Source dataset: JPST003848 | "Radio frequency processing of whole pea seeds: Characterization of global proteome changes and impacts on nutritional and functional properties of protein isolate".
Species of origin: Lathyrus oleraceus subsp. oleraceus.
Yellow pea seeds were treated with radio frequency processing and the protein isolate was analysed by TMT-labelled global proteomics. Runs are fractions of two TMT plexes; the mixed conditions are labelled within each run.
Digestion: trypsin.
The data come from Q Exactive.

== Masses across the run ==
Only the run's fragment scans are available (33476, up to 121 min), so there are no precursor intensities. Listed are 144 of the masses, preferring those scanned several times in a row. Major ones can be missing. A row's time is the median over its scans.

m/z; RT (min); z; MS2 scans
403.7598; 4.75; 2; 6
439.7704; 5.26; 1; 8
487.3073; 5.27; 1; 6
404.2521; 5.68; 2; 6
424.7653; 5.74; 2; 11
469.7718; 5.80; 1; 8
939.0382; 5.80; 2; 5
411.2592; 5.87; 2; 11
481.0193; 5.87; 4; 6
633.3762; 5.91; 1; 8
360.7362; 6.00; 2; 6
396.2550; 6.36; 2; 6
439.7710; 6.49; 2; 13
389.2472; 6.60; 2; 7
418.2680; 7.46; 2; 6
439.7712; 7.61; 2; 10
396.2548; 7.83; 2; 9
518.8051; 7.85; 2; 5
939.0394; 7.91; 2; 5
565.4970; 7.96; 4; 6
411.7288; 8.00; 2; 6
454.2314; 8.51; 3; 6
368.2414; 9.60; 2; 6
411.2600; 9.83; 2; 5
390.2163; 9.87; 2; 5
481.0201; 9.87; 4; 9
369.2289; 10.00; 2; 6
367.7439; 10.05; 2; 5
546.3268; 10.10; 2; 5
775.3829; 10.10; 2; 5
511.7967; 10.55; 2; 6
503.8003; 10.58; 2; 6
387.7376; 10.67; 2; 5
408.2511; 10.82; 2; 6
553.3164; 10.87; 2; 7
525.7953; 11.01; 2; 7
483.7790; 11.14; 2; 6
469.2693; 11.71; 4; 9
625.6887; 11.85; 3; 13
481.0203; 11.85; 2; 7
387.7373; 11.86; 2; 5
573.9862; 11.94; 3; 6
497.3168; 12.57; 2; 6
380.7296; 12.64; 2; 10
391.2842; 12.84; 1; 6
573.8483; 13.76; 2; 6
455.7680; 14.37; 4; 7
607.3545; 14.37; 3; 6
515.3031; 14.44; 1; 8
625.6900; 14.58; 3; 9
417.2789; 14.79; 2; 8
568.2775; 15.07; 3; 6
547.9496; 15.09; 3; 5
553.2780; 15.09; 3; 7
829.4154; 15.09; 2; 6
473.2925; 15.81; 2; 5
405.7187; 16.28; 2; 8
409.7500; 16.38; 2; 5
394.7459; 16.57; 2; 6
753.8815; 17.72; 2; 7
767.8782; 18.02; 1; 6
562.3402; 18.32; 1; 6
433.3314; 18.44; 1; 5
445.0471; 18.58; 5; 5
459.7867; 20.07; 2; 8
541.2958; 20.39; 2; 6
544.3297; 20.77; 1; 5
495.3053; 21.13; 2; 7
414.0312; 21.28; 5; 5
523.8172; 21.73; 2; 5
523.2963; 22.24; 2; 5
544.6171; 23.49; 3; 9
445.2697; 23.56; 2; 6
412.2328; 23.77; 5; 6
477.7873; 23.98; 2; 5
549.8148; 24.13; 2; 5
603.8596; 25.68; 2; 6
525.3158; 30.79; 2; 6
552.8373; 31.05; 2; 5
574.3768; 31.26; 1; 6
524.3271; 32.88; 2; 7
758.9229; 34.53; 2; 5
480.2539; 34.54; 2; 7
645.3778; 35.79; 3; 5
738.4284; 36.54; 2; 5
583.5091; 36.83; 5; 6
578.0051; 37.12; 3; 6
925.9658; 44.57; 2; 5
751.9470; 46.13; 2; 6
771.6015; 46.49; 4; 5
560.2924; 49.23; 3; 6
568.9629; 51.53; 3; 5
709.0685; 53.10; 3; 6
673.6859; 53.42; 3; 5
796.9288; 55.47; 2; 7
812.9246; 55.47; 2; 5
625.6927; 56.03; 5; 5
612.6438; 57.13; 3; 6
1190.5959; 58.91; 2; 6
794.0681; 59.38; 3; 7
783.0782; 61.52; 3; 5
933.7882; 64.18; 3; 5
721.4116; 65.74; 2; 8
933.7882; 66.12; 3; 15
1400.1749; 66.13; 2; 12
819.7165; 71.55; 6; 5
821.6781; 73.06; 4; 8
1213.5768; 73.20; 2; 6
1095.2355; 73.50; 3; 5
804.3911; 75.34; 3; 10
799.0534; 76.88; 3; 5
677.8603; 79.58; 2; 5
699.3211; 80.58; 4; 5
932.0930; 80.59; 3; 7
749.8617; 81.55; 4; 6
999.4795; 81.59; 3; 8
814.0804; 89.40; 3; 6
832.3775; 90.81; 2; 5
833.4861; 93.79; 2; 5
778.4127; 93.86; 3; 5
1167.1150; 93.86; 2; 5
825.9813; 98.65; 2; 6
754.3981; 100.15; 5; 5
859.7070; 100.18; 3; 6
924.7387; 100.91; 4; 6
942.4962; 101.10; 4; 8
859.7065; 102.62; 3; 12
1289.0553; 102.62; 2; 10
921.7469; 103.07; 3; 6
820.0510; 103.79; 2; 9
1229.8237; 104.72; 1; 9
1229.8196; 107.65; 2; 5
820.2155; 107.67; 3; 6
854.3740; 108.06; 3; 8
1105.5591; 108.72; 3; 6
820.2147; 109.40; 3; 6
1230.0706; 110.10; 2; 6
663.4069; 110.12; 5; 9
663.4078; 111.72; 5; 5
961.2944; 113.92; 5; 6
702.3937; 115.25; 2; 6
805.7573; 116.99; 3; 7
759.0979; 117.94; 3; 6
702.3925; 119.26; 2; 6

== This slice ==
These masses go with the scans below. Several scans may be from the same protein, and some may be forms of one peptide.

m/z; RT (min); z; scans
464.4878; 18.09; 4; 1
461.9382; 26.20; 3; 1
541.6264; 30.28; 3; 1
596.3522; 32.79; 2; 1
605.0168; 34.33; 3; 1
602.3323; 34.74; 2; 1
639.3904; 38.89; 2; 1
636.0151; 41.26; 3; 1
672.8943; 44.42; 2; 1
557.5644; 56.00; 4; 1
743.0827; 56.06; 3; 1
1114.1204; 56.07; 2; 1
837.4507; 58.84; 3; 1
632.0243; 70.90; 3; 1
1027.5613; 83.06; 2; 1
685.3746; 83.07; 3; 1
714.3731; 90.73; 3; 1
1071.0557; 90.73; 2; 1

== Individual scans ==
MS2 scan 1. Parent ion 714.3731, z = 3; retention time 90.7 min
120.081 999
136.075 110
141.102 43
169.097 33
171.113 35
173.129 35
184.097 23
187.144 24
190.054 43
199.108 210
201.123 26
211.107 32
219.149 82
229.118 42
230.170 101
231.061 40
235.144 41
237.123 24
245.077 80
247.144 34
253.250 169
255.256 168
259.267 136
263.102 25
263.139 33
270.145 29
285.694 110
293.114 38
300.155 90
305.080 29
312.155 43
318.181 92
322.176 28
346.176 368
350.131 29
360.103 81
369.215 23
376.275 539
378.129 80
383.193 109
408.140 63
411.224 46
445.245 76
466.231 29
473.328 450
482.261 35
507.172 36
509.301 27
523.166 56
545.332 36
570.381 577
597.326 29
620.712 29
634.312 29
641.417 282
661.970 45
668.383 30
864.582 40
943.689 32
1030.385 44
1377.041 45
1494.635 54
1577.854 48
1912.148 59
ID: [+42.0106]-GVFVFDDEYVSTVAPPK[+229.1629]
Assignment confidence: probable, 90%
Other candidates: none found
Protein: ABA-responsive protein ABR17 (Q06931)
Peak annotations:
y1	376.28
y2	473.33
y3	570.38
y3^2	285.69
y4	641.42
b2	199.11
b3	346.18
b4	445.25
a2	171.11
a3	318.18
internal AP-CO	141.10
internal AP	169.10
internal TV-CO	173.13
internal TV	201.12
internal VF-CO	219.15
internal DD	231.06
internal YV-CO	235.14
internal DE	245.08
internal VF	247.14
internal FD	263.10
internal YV	263.14
internal EY	293.11
internal DDE	360.10
internal TVAP	369.22
internal FDD	378.13
internal DEY	408.14
internal FDDE	507.17
internal DDEY	523.17
imm. F	120.08
imm. Y	136.08
cleaved tag	230.17

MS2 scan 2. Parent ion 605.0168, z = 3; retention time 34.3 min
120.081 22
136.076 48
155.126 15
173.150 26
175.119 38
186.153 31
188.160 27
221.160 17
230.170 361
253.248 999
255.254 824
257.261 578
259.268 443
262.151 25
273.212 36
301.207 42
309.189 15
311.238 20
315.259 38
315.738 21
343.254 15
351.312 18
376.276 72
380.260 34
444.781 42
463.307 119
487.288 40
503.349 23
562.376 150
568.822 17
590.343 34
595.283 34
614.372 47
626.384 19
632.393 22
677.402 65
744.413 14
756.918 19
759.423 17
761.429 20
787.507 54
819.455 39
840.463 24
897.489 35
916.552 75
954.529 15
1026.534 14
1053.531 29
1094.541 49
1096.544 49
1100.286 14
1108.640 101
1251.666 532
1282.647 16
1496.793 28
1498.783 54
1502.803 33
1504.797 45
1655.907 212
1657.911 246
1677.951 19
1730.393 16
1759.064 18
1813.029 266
ID: [+229.1629]-AK[+229.1629]EEGYDVSK[+229.1629]
Assignment confidence: confident, 99%
Other candidates: none found
Protein: Lipocalin/cytosolic fatty-acid binding domain-containing protein (KIW84_040233, A0A9D4X6I8)
Peak annotations:
y1	376.28
y2	463.31
y3	562.38
y4	677.40
y5	840.46
y6	897.49
y7	1026.53
y9^2	756.92
b1	301.21
b3	787.51
b4	916.55
b5^2	487.29
b6^2	568.82
b7	1251.67
a1	273.21
precursor	1813.03
imm. Y	136.08
cleaved tag	230.17

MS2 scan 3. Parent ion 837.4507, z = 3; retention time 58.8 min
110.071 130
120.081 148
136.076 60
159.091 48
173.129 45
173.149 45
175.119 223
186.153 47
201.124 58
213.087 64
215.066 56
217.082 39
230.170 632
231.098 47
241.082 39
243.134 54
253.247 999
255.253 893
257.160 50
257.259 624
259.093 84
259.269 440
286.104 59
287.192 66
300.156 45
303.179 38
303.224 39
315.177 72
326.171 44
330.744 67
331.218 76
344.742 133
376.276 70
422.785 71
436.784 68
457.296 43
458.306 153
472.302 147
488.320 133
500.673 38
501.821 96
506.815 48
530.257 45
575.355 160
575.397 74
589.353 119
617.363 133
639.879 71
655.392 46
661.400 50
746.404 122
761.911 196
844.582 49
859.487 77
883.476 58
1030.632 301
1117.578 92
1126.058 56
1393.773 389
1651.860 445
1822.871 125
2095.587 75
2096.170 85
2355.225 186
ID: [+229.1629]-TK[+229.1629]PSASFTDEEIEELTVR
Assignment confidence: confident, 99%
Other candidates: none found
Protein: malate dehydrogenase (nemdh, O81609)
Peak annotations:
y1	175.12
y4	488.32
y5	617.36
y6	746.40
y7	859.49
y9	1117.58
y16	1822.87
b1	331.22
b2^2	344.74
b4^2	436.78
b5^2	472.30
b6	1030.63
b7^2	589.35
b8^2	639.88
b9	1393.77
b10^2	761.91
b11	1651.86
y2-NH3	257.16
b6-H2O^2	506.82
a1	303.22
imm. F	120.08
cleaved tag	230.17

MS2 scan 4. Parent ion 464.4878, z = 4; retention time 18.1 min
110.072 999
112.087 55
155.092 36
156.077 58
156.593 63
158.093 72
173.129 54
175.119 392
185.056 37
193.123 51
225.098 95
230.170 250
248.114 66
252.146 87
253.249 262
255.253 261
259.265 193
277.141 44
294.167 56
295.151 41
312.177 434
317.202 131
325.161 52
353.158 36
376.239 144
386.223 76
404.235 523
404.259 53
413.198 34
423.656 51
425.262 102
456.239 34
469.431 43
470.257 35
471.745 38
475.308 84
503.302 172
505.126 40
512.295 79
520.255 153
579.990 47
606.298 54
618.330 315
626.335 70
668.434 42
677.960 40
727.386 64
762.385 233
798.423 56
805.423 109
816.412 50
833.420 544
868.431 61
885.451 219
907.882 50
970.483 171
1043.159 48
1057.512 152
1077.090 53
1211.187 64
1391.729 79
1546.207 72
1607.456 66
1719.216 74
ID: [+229.1629]-SSVDSGAHSATNSLHR
Assignment confidence: confident, 99%
Other candidates: none found
Protein: acylaminoacyl-peptidase (KIW84_063256, A0A9D5A9E3)
Peak annotations:
y1	175.12
y2	312.18
y2^2	156.59
y3	425.26
y4	512.30
y5	626.34
y6	727.39
y7	798.42
y8	885.45
b1	317.20
b2	404.24
b3	503.30
b4	618.33
b6	762.39
b7	833.42
b8	970.48
b9	1057.51
y1-NH3	158.09
y2-H2O	294.17
y2-NH3	295.15
y8-NH3	868.43
b2-H2O	386.22
b9-H2O^2	520.26
b11-H2O^2	606.30
a2	376.24
a3	475.31
a7	805.42
internal HS	225.10
internal SGAH	353.16
imm. H	110.07
imm. R-NH3	112.09
cleaved tag	230.17

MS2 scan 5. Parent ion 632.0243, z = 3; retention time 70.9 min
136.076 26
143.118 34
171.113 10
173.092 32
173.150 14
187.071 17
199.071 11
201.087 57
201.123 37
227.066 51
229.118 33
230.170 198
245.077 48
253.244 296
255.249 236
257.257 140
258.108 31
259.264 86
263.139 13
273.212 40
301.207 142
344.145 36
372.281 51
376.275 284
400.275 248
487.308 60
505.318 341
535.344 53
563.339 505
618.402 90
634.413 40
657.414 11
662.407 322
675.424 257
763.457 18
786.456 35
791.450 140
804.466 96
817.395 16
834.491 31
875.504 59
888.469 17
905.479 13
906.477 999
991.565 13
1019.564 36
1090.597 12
ID: [+229.1629]-AVYVEDIAEGLEK[+229.1629]
Assignment confidence: confident, 99%
Other candidates: none found
Protein: Enoyl reductase (ER) domain-containing protein (KIW84_046206, A0A9D4XLA9)
Peak annotations:
y1	376.28
y2	505.32
y3	618.40
y4	675.42
y5	804.47
y6	875.50
b1	301.21
b2	400.28
b3	563.34
b4	662.41
b5	791.45
b6	906.48
b7	1019.56
b8	1090.60
y2-H2O	487.31
y4-H2O	657.41
y5-H2O	786.46
b6-H2O	888.47
a1	273.21
a2	372.28
a3	535.34
a4	634.41
a5	763.46
a7	991.57
internal GL-CO	143.12
internal GL	171.11
internal AE-CO	173.09
internal EG	187.07
internal AE	201.09
internal VE-CO	201.12
internal ED-H2O	227.07
internal VE	229.12
internal ED	245.08
internal AEG	258.11
internal VY	263.14
internal VED	344.15
imm. Y	136.08
cleaved tag	230.17

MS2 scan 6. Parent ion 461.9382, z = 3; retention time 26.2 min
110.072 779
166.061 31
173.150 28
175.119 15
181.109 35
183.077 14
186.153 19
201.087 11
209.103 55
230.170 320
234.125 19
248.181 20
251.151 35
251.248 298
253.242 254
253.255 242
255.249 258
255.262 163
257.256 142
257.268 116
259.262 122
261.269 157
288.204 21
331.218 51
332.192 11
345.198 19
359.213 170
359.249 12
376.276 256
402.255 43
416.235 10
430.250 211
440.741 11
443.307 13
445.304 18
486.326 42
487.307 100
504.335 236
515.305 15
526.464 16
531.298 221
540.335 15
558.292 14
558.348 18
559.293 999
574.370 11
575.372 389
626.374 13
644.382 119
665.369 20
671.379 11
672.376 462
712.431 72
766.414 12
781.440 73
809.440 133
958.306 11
ID: [+229.1629]-EAELHAQK[+229.1629]
Assignment confidence: confident, 99%
Other candidates: none found
Protein: Heat shock 70 kDa protein, mitochondrial (KIW84_015644, A0A9D5H182)
Peak annotations:
y1	376.28
y2	504.34
y3	575.37
y4	712.43
b1	359.21
b2	430.25
b3	559.29
b4	672.38
b5	809.44
b6^2	440.74
y1-NH3	359.25
y2-H2O	486.33
y2-NH3	487.31
y3-NH3	558.35
a1	331.22
a2	402.26
a3	531.30
a4	644.38
a5	781.44
internal HA-CO	181.11
internal AE-H2O	183.08
internal AE	201.09
internal HA	209.10
internal LH	251.15
imm. H	110.07
cleaved tag	230.17

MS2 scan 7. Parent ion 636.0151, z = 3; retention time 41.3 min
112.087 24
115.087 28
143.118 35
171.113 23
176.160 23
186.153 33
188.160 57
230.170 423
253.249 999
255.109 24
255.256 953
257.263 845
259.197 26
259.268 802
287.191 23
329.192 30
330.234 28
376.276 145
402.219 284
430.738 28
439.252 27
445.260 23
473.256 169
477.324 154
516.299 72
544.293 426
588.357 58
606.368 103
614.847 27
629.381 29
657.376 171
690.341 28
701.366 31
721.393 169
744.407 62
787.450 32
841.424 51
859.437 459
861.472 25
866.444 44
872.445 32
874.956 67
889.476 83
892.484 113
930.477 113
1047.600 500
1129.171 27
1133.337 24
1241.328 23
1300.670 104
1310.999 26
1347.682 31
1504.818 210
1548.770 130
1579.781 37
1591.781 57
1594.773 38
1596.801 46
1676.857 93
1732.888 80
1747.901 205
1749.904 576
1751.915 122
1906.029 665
ID: [+229.1629]-GDAALSDAVRDETK[+229.1629]
Assignment confidence: confident, 99%
Other candidates: none found
Protein: ABA-responsive protein ABR17 (Q06931)
Peak annotations:
y1	376.28
y2	477.32
y3	606.37
y4	721.39
y5^2	439.25
y7	1047.60
y12	1504.82
b1	287.19
b2	402.22
b3	473.26
b4	544.29
b5	657.38
b6	744.41
b7	859.44
b8	930.48
b11	1300.67
y3-H2O	588.36
y5-NH3^2	430.74
b7-H2O	841.42
a1	259.20
a3	445.26
a4	516.30
a5	629.38
precursor	1906.03
imm. R-NH3	112.09
cleaved tag	230.17

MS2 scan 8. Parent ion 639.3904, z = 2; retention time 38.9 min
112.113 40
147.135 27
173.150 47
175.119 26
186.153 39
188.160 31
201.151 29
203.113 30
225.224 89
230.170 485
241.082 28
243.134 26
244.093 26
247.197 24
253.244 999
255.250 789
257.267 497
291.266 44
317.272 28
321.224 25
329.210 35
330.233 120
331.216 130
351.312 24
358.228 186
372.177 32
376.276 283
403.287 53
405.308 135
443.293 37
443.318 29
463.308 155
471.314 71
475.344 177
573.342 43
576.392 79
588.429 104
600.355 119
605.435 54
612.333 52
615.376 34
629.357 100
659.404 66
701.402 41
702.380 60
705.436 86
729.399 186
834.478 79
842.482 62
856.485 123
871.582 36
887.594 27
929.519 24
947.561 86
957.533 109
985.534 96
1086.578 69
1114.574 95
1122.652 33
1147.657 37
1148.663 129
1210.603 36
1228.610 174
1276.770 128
ID: [+229.1629]-TLQ[+0.9840]ETVK[+229.1629]
Assignment confidence: probable, 90%
Other candidates: none found
Protein: Ubiquitin-like domain-containing protein (KIW84_055250, A0A9D4WY76)
Peak annotations:
y1	376.28
y2	475.34
y3	576.39
y4	705.44
y5	834.48
y6	947.56
b1	331.22
b3	573.34
b4	702.38
cleaved tag	230.17

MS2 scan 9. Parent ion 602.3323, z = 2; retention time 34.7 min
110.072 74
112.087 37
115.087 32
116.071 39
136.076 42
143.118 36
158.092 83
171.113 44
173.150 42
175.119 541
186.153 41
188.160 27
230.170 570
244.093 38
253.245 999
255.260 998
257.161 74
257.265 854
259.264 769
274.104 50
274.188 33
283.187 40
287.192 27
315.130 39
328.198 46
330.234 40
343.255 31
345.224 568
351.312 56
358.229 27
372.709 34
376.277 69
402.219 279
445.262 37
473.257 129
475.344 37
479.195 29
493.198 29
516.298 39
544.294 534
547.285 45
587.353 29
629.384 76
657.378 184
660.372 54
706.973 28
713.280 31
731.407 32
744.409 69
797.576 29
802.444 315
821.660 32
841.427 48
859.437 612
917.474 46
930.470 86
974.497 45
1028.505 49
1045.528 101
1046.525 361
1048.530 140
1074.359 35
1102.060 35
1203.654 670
Against scan 7, the neutral mass is about 702.37 Da lighter. Shared peaks include that scan's b1, b2, b3, b4, b5, b6, b7 and b8. Shifted by that mass: that scan's y7 to 345.22 (y3 here), y12 to 802.44 (y8 here).
ID: [+229.1629]-GDAALSDAVR
Assignment confidence: confident, 99%
Other candidates: none found
Protein: ABA-responsive protein ABR17 (Q06931)
Peak annotations:
y1	175.12
y2	274.19
y3	345.22
y5	547.29
y6	660.37
y7	731.41
y8	802.44
y9	917.47
b1	287.19
b2	402.22
b3	473.26
b4	544.29
b5	657.38
b6	744.41
b7	859.44
b8	930.47
y1-NH3	158.09
y2-NH3	257.16
y3-NH3	328.20
b7-H2O	841.43
a3	445.26
a4	516.30
a5	629.38
precursor	1203.65
internal SDA	274.10
imm. R-NH3	112.09
cleaved tag	230.17

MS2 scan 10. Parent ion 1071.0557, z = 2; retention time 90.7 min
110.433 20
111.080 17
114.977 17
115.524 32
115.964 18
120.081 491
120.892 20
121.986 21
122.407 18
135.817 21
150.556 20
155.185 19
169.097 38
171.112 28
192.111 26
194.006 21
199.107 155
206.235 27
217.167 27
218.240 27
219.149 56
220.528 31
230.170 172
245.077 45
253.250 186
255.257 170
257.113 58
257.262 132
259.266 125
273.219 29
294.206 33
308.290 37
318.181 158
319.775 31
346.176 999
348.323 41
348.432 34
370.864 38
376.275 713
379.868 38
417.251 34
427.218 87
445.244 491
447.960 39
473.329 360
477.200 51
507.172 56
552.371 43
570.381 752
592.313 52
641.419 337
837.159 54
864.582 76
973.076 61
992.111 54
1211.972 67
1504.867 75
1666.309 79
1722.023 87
Same neutral mass as scan 1, in a different charge state and at about the same time. Shared peaks include that scan's b2, b3, b4, y1, y2, y3 and y4.
ID: [+42.0106]-GVFVFDDEYVSTVAPPK[+229.1629]
Assignment confidence: confident, 99%
Other candidates: none found
Protein: ABA-responsive protein ABR17 (Q06931)
Peak annotations:
y1	376.28
y2	473.33
y3	570.38
y4	641.42
b2	199.11
b3	346.18
b4	445.24
b5	592.31
y3-H2O	552.37
a2	171.11
a3	318.18
a4	417.25
internal AP	169.10
internal DE	245.08
internal VFDD	477.20
internal FDDE	507.17
imm. F	120.08
cleaved tag	230.17

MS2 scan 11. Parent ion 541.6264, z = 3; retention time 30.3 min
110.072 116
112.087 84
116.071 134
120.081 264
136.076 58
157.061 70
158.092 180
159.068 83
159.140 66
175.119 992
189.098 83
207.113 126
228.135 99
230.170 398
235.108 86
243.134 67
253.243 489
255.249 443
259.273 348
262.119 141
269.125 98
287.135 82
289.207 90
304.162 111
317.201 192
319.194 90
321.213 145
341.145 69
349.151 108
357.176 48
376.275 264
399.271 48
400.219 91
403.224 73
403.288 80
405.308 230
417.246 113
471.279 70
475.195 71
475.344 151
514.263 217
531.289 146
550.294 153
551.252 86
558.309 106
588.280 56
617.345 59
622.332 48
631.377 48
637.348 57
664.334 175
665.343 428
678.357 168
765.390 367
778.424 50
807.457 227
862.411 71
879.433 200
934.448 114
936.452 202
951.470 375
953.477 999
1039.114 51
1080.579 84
ID: [+229.1629]-SPGSSESTDAVK[+229.1629]
Assignment confidence: likely, 65%
Other candidates: none found
Protein: Ubiquitin carboxyl-terminal hydrolase (KIW84_045938, A0A9D5AXF6), if the peptide is right
Peak annotations:
y1	376.28
y2	475.34
b1	317.20
b3	471.28
b4	558.31
a1	289.21
cleaved tag	230.17

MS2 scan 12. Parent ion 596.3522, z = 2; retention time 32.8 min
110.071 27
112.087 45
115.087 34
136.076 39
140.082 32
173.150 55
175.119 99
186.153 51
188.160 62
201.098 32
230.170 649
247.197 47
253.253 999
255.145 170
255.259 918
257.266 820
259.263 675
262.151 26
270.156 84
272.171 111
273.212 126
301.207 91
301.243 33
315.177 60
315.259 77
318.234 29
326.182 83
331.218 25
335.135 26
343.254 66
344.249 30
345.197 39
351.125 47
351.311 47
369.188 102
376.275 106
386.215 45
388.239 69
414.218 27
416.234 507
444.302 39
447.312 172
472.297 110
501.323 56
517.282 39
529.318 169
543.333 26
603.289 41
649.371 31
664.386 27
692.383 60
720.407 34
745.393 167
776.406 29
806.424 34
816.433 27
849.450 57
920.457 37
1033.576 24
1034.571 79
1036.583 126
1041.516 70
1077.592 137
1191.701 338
ID: [+229.1629]-IEASDAK[+229.1629]
Assignment confidence: probable, 90%
Other candidates: none found
Protein: cytidine deaminase (KIW84_011274, A0A9D5BEP1)
Peak annotations:
y1	376.28
y2	447.31
y4	649.37
y5	720.41
y6	849.45
b1	343.25
b2	472.30
b3	543.33
b5	745.39
b6	816.43
a1	315.26
a2	444.30
precursor	1191.70
cleaved tag	230.17

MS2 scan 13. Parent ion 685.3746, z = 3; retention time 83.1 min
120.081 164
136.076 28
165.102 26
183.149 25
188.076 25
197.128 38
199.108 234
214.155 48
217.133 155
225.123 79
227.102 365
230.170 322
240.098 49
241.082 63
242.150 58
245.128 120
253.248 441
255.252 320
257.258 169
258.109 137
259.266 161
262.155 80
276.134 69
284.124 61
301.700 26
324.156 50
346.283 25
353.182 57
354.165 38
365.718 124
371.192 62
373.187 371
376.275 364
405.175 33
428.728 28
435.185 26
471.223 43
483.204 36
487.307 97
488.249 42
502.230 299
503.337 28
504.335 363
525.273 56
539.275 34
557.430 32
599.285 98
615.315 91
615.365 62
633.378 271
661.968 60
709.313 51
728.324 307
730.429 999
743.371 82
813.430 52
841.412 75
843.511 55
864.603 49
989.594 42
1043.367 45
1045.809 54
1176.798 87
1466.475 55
ID: [+42.0106]-SIPEPFQEIQIPEQK[+229.1629]
Assignment confidence: probable, 90%
Other candidates: none found
Protein: TauD/TfdA-like domain-containing protein (KIW84_058132, A0A9D4X470)
Peak annotations:
y1	376.28
y2	504.34
y3	633.38
y4	730.43
y4^2	365.72
y5	843.51
b7	841.41
y2-NH3	487.31
y3-H2O	615.37
b2-H2O	225.12
internal PEP	324.16
internal QEI-H2O	353.18
internal QEI	371.19
internal PFQ	373.19
internal FQE	405.18
internal PEPF	471.22
internal EPFQ	502.23
internal PEPFQ	599.29
internal PFQEI	615.32
internal PEPFQE	728.32
internal PFQEIQ	743.37
imm. F	120.08
cleaved tag	230.17

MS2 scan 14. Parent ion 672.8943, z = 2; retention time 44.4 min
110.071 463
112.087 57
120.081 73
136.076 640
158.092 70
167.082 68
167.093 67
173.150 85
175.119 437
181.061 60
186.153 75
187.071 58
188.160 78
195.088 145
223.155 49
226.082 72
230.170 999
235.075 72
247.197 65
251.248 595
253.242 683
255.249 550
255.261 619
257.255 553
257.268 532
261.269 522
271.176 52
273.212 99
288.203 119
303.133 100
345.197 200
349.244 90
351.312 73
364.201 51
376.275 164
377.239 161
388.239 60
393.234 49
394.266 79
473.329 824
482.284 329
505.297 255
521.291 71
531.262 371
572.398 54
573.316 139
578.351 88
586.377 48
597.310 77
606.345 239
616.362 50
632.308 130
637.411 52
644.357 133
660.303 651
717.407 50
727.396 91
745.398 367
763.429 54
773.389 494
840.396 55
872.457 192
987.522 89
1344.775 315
ID: [+229.1629]-DADEIVPK[+229.1629]
Assignment confidence: confident, 99%
Other candidates: none found
Protein: ABA-responsive protein ABR17 (Q06931)
Peak annotations:
y1	376.28
y2	473.33
y3	572.40
b1	345.20
b3	531.26
b4	660.30
b5	773.39
b6	872.46
a2	388.24
a4	632.31
a5	745.40
precursor	1344.78
cleaved tag	230.17

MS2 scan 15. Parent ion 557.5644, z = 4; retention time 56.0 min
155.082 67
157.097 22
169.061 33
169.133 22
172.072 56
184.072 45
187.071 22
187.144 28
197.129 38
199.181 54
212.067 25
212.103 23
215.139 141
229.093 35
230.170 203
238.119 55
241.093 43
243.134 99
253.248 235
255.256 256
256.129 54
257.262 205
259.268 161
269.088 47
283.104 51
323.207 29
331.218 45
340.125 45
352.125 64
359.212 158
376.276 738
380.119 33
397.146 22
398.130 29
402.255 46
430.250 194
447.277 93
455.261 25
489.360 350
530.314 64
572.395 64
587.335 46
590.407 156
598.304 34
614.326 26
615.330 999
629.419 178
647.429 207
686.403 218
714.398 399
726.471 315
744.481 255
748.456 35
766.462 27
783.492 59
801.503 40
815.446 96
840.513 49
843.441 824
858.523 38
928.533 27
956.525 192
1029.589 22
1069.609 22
ID: [+229.1629]-EAQGVEIIEGNGGPGTIK[+229.1629]
Assignment confidence: confident, 99%
Other candidates: none found
Protein: ABA-responsive protein ABR17 (Q06931)
Peak annotations:
y1	376.28
y2	489.36
y3	590.41
y4	647.43
y5	744.48
y6	801.50
y7	858.52
y9	1029.59
b1	359.21
b2	430.25
b4	615.33
b5	714.40
b6	843.44
b7	956.53
b8	1069.61
y3-H2O	572.40
y4-H2O	629.42
y5-H2O	726.47
y6-H2O	783.49
y7-H2O	840.51
b4-NH3	598.30
a1	331.22
a2	402.26
a3	530.31
a4	587.34
a5	686.40
a6	815.45
a7	928.53
internal GP	155.08
internal GV	157.10
internal EG-H2O	169.06
internal GN	172.07
internal EG	187.07
internal TI-CO	187.14
internal TI-H2O	197.13
internal GGP	212.10
internal TI	215.14
internal GNG	229.09
internal PGT-H2O	238.12
internal EI	243.13
internal PGT	256.13
cleaved tag	230.17

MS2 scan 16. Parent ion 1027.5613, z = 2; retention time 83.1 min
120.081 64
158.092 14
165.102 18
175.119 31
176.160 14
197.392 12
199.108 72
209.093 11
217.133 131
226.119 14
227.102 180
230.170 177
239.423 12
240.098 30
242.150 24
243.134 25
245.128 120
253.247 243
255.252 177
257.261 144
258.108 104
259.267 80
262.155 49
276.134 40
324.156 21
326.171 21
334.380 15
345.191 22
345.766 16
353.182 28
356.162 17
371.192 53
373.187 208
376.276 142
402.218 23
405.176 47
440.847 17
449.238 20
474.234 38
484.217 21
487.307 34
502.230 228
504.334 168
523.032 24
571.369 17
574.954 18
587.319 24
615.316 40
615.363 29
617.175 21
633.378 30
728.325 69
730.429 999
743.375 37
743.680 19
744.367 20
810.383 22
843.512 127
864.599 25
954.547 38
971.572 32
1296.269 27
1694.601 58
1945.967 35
Same neutral mass as scan 13, in a different charge state and at about the same time. Shared peaks include scan 13's y1, y2, y3, y4 and y5.
ID: [+42.0106]-SIPEPFQEIQIPEQK[+229.1629]
Assignment confidence: probable, 85%
Other candidates: none found
Protein: TauD/TfdA-like domain-containing protein (KIW84_058132, A0A9D4X470)
Peak annotations:
y1	376.28
y2	504.33
y3	633.38
y4	730.43
y5	843.51
y6	971.57
b2	243.13
y2-NH3	487.31
y3-H2O	615.36
y6-NH3	954.55
internal PEP	324.16
internal QEI-H2O	353.18
internal QEI	371.19
internal PFQ	373.19
internal FQE	405.18
internal EPFQ	502.23
internal PFQEI	615.32
internal PEPFQE	728.33
internal PFQEIQ	743.38
imm. F	120.08
cleaved tag	230.17

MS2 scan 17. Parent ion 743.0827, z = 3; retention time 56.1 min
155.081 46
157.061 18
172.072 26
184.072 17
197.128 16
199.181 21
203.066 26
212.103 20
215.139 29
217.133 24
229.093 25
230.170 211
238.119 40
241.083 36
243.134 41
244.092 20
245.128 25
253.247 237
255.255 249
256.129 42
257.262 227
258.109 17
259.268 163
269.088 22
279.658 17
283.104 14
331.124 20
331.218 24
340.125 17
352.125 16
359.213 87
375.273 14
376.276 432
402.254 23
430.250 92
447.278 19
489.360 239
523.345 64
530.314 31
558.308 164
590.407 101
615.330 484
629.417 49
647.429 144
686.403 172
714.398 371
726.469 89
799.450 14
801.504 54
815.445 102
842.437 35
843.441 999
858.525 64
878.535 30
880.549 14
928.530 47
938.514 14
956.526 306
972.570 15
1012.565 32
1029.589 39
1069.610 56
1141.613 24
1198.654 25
Same neutral mass as scan 15, in a different charge state and at about the same time. Shared peaks include scan 15's b8, y1, y2, y3, y4, y6, y7 and y9.
ID: [+229.1629]-EAQGVEIIEGNGGPGTIK[+229.1629]
Assignment confidence: confident, 99%
Other candidates: none found
Protein: ABA-responsive protein ABR17 (Q06931)
Peak annotations:
y1	376.28
y2	489.36
y3	590.41
y4	647.43
y6	801.50
y7	858.53
y8	972.57
y9	1029.59
b1	359.21
b2	430.25
b3	558.31
b4	615.33
b5	714.40
b6	843.44
b7	956.53
b8	1069.61
b9	1198.65
y4-H2O	629.42
y5-H2O	726.47
y9-NH3	1012.57
y10-NH3	1141.61
b7-H2O	938.51
a1	331.22
a2	402.25
a3	530.31
a5	686.40
a6	815.45
a7	928.53
internal GP	155.08
internal GN	172.07
internal TI-H2O	197.13
internal GGP	212.10
internal TI	215.14
internal GNG	229.09
internal PGT-H2O	238.12
internal EI	243.13
internal PGT	256.13
cleaved tag	230.17

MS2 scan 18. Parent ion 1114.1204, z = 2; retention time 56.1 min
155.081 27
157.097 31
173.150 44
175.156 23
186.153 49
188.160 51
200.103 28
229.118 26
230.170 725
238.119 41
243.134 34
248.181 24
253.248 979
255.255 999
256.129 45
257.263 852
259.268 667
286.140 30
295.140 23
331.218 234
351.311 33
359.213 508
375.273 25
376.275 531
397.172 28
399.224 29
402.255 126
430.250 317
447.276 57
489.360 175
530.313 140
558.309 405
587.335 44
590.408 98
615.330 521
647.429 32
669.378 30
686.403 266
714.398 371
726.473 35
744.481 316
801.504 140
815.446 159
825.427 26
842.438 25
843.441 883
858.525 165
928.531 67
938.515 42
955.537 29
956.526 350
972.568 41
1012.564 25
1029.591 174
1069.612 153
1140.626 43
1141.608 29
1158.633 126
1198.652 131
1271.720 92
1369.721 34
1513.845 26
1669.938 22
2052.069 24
The same neutral mass as scan 17, in a different charge state and at about the same time. The peaks in common include scan 17's y1, y2, y3, y4, y6, y7, y8 and y9.
ID: [+229.1629]-EAQGVEIIEGNGGPGTIK[+229.1629]
Assignment confidence: confident, 99%
Other candidates: none found
Protein: ABA-responsive protein ABR17 (Q06931)
Peak annotations:
y1	376.28
y2	489.36
y3	590.41
y4	647.43
y5	744.48
y6	801.50
y7	858.53
y8	972.57
y9	1029.59
y10	1158.63
y11	1271.72
y13	1513.85
y15	1669.94
b1	359.21
b2	430.25
b3	558.31
b4	615.33
b5	714.40
b6	843.44
b7	956.53
b8	1069.61
b9	1198.65
b11	1369.72
y5-H2O	726.47
y8-NH3	955.54
y9-NH3	1012.56
y10-H2O	1140.63
y10-NH3	1141.61
b6-H2O	825.43
b7-H2O	938.52
a1	331.22
a2	402.26
a3	530.31
a4	587.34
a5	686.40
a6	815.45
a7	928.53
internal GP	155.08
internal GV	157.10
internal AQ	200.10
internal VE	229.12
internal PGT-H2O	238.12
internal EI	243.13
internal PGT	256.13
internal GVE	286.14
internal GVEI	399.22
cleaved tag	230.17

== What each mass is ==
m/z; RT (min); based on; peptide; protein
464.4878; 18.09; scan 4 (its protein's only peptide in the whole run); [+229.1629]-SSVDSGAHSATNSLHR; acylaminoacyl-peptidase (A0A9D5A9E3) (rests on one peptide)
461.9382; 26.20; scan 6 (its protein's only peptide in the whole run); [+229.1629]-EAELHAQK[+229.1629]; Heat shock 70 kDa protein, mitochondrial (A0A9D5H182) (rests on one peptide)
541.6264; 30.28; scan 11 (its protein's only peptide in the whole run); [+229.1629]-SPGSSESTDAVK[+229.1629] (uncertain); Ubiquitin carboxyl-terminal hydrolase (A0A9D5AXF6), if the peptide is right (rests on one peptide)
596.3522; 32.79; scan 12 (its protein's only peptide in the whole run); [+229.1629]-IEASDAK[+229.1629]; cytidine deaminase (A0A9D5BEP1) (rests on one peptide)
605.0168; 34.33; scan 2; [+229.1629]-AK[+229.1629]EEGYDVSK[+229.1629]; Lipocalin/cytosolic fatty-acid binding domain-containing protein (A0A9D4X6I8)
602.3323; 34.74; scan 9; [+229.1629]-GDAALSDAVR; ABA-responsive protein ABR17 (Q06931)
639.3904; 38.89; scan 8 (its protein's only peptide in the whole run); [+229.1629]-TLQ[+0.9840]ETVK[+229.1629]; Ubiquitin-like domain-containing protein (A0A9D4WY76) (rests on one peptide)
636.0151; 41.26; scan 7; [+229.1629]-GDAALSDAVRDETK[+229.1629]; ABA-responsive protein ABR17 (Q06931)
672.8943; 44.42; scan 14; [+229.1629]-DADEIVPK[+229.1629]; ABA-responsive protein ABR17 (Q06931)
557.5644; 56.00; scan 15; [+229.1629]-EAQGVEIIEGNGGPGTIK[+229.1629]; ABA-responsive protein ABR17 (Q06931)
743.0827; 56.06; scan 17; [+229.1629]-EAQGVEIIEGNGGPGTIK[+229.1629]; ABA-responsive protein ABR17 (Q06931)
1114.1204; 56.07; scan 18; [+229.1629]-EAQGVEIIEGNGGPGTIK[+229.1629]; ABA-responsive protein ABR17 (Q06931)
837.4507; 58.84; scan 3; [+229.1629]-TK[+229.1629]PSASFTDEEIEELTVR; nemdh
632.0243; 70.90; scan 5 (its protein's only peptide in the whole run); [+229.1629]-AVYVEDIAEGLEK[+229.1629]; Enoyl reductase (ER) domain-containing protein (A0A9D4XLA9) (rests on one peptide)
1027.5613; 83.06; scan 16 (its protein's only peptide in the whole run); [+42.0106]-SIPEPFQEIQIPEQK[+229.1629]; TauD/TfdA-like domain-containing protein (A0A9D4X470) (rests on one peptide)
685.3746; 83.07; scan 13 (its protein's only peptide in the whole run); [+42.0106]-SIPEPFQEIQIPEQK[+229.1629]; TauD/TfdA-like domain-containing protein (A0A9D4X470) (rests on one peptide)
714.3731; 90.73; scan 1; [+42.0106]-GVFVFDDEYVSTVAPPK[+229.1629]; ABA-responsive protein ABR17 (Q06931)
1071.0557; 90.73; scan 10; [+42.0106]-GVFVFDDEYVSTVAPPK[+229.1629]; ABA-responsive protein ABR17 (Q06931)

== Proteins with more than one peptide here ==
- Scans 1, 7, 9, 10, 14, 15, 17 and 18: 5 peptides of ABA-responsive protein ABR17 (Q06931). These scans cover residues 2-18, 26-33, 37-54 and 124-137 of its 157 residues.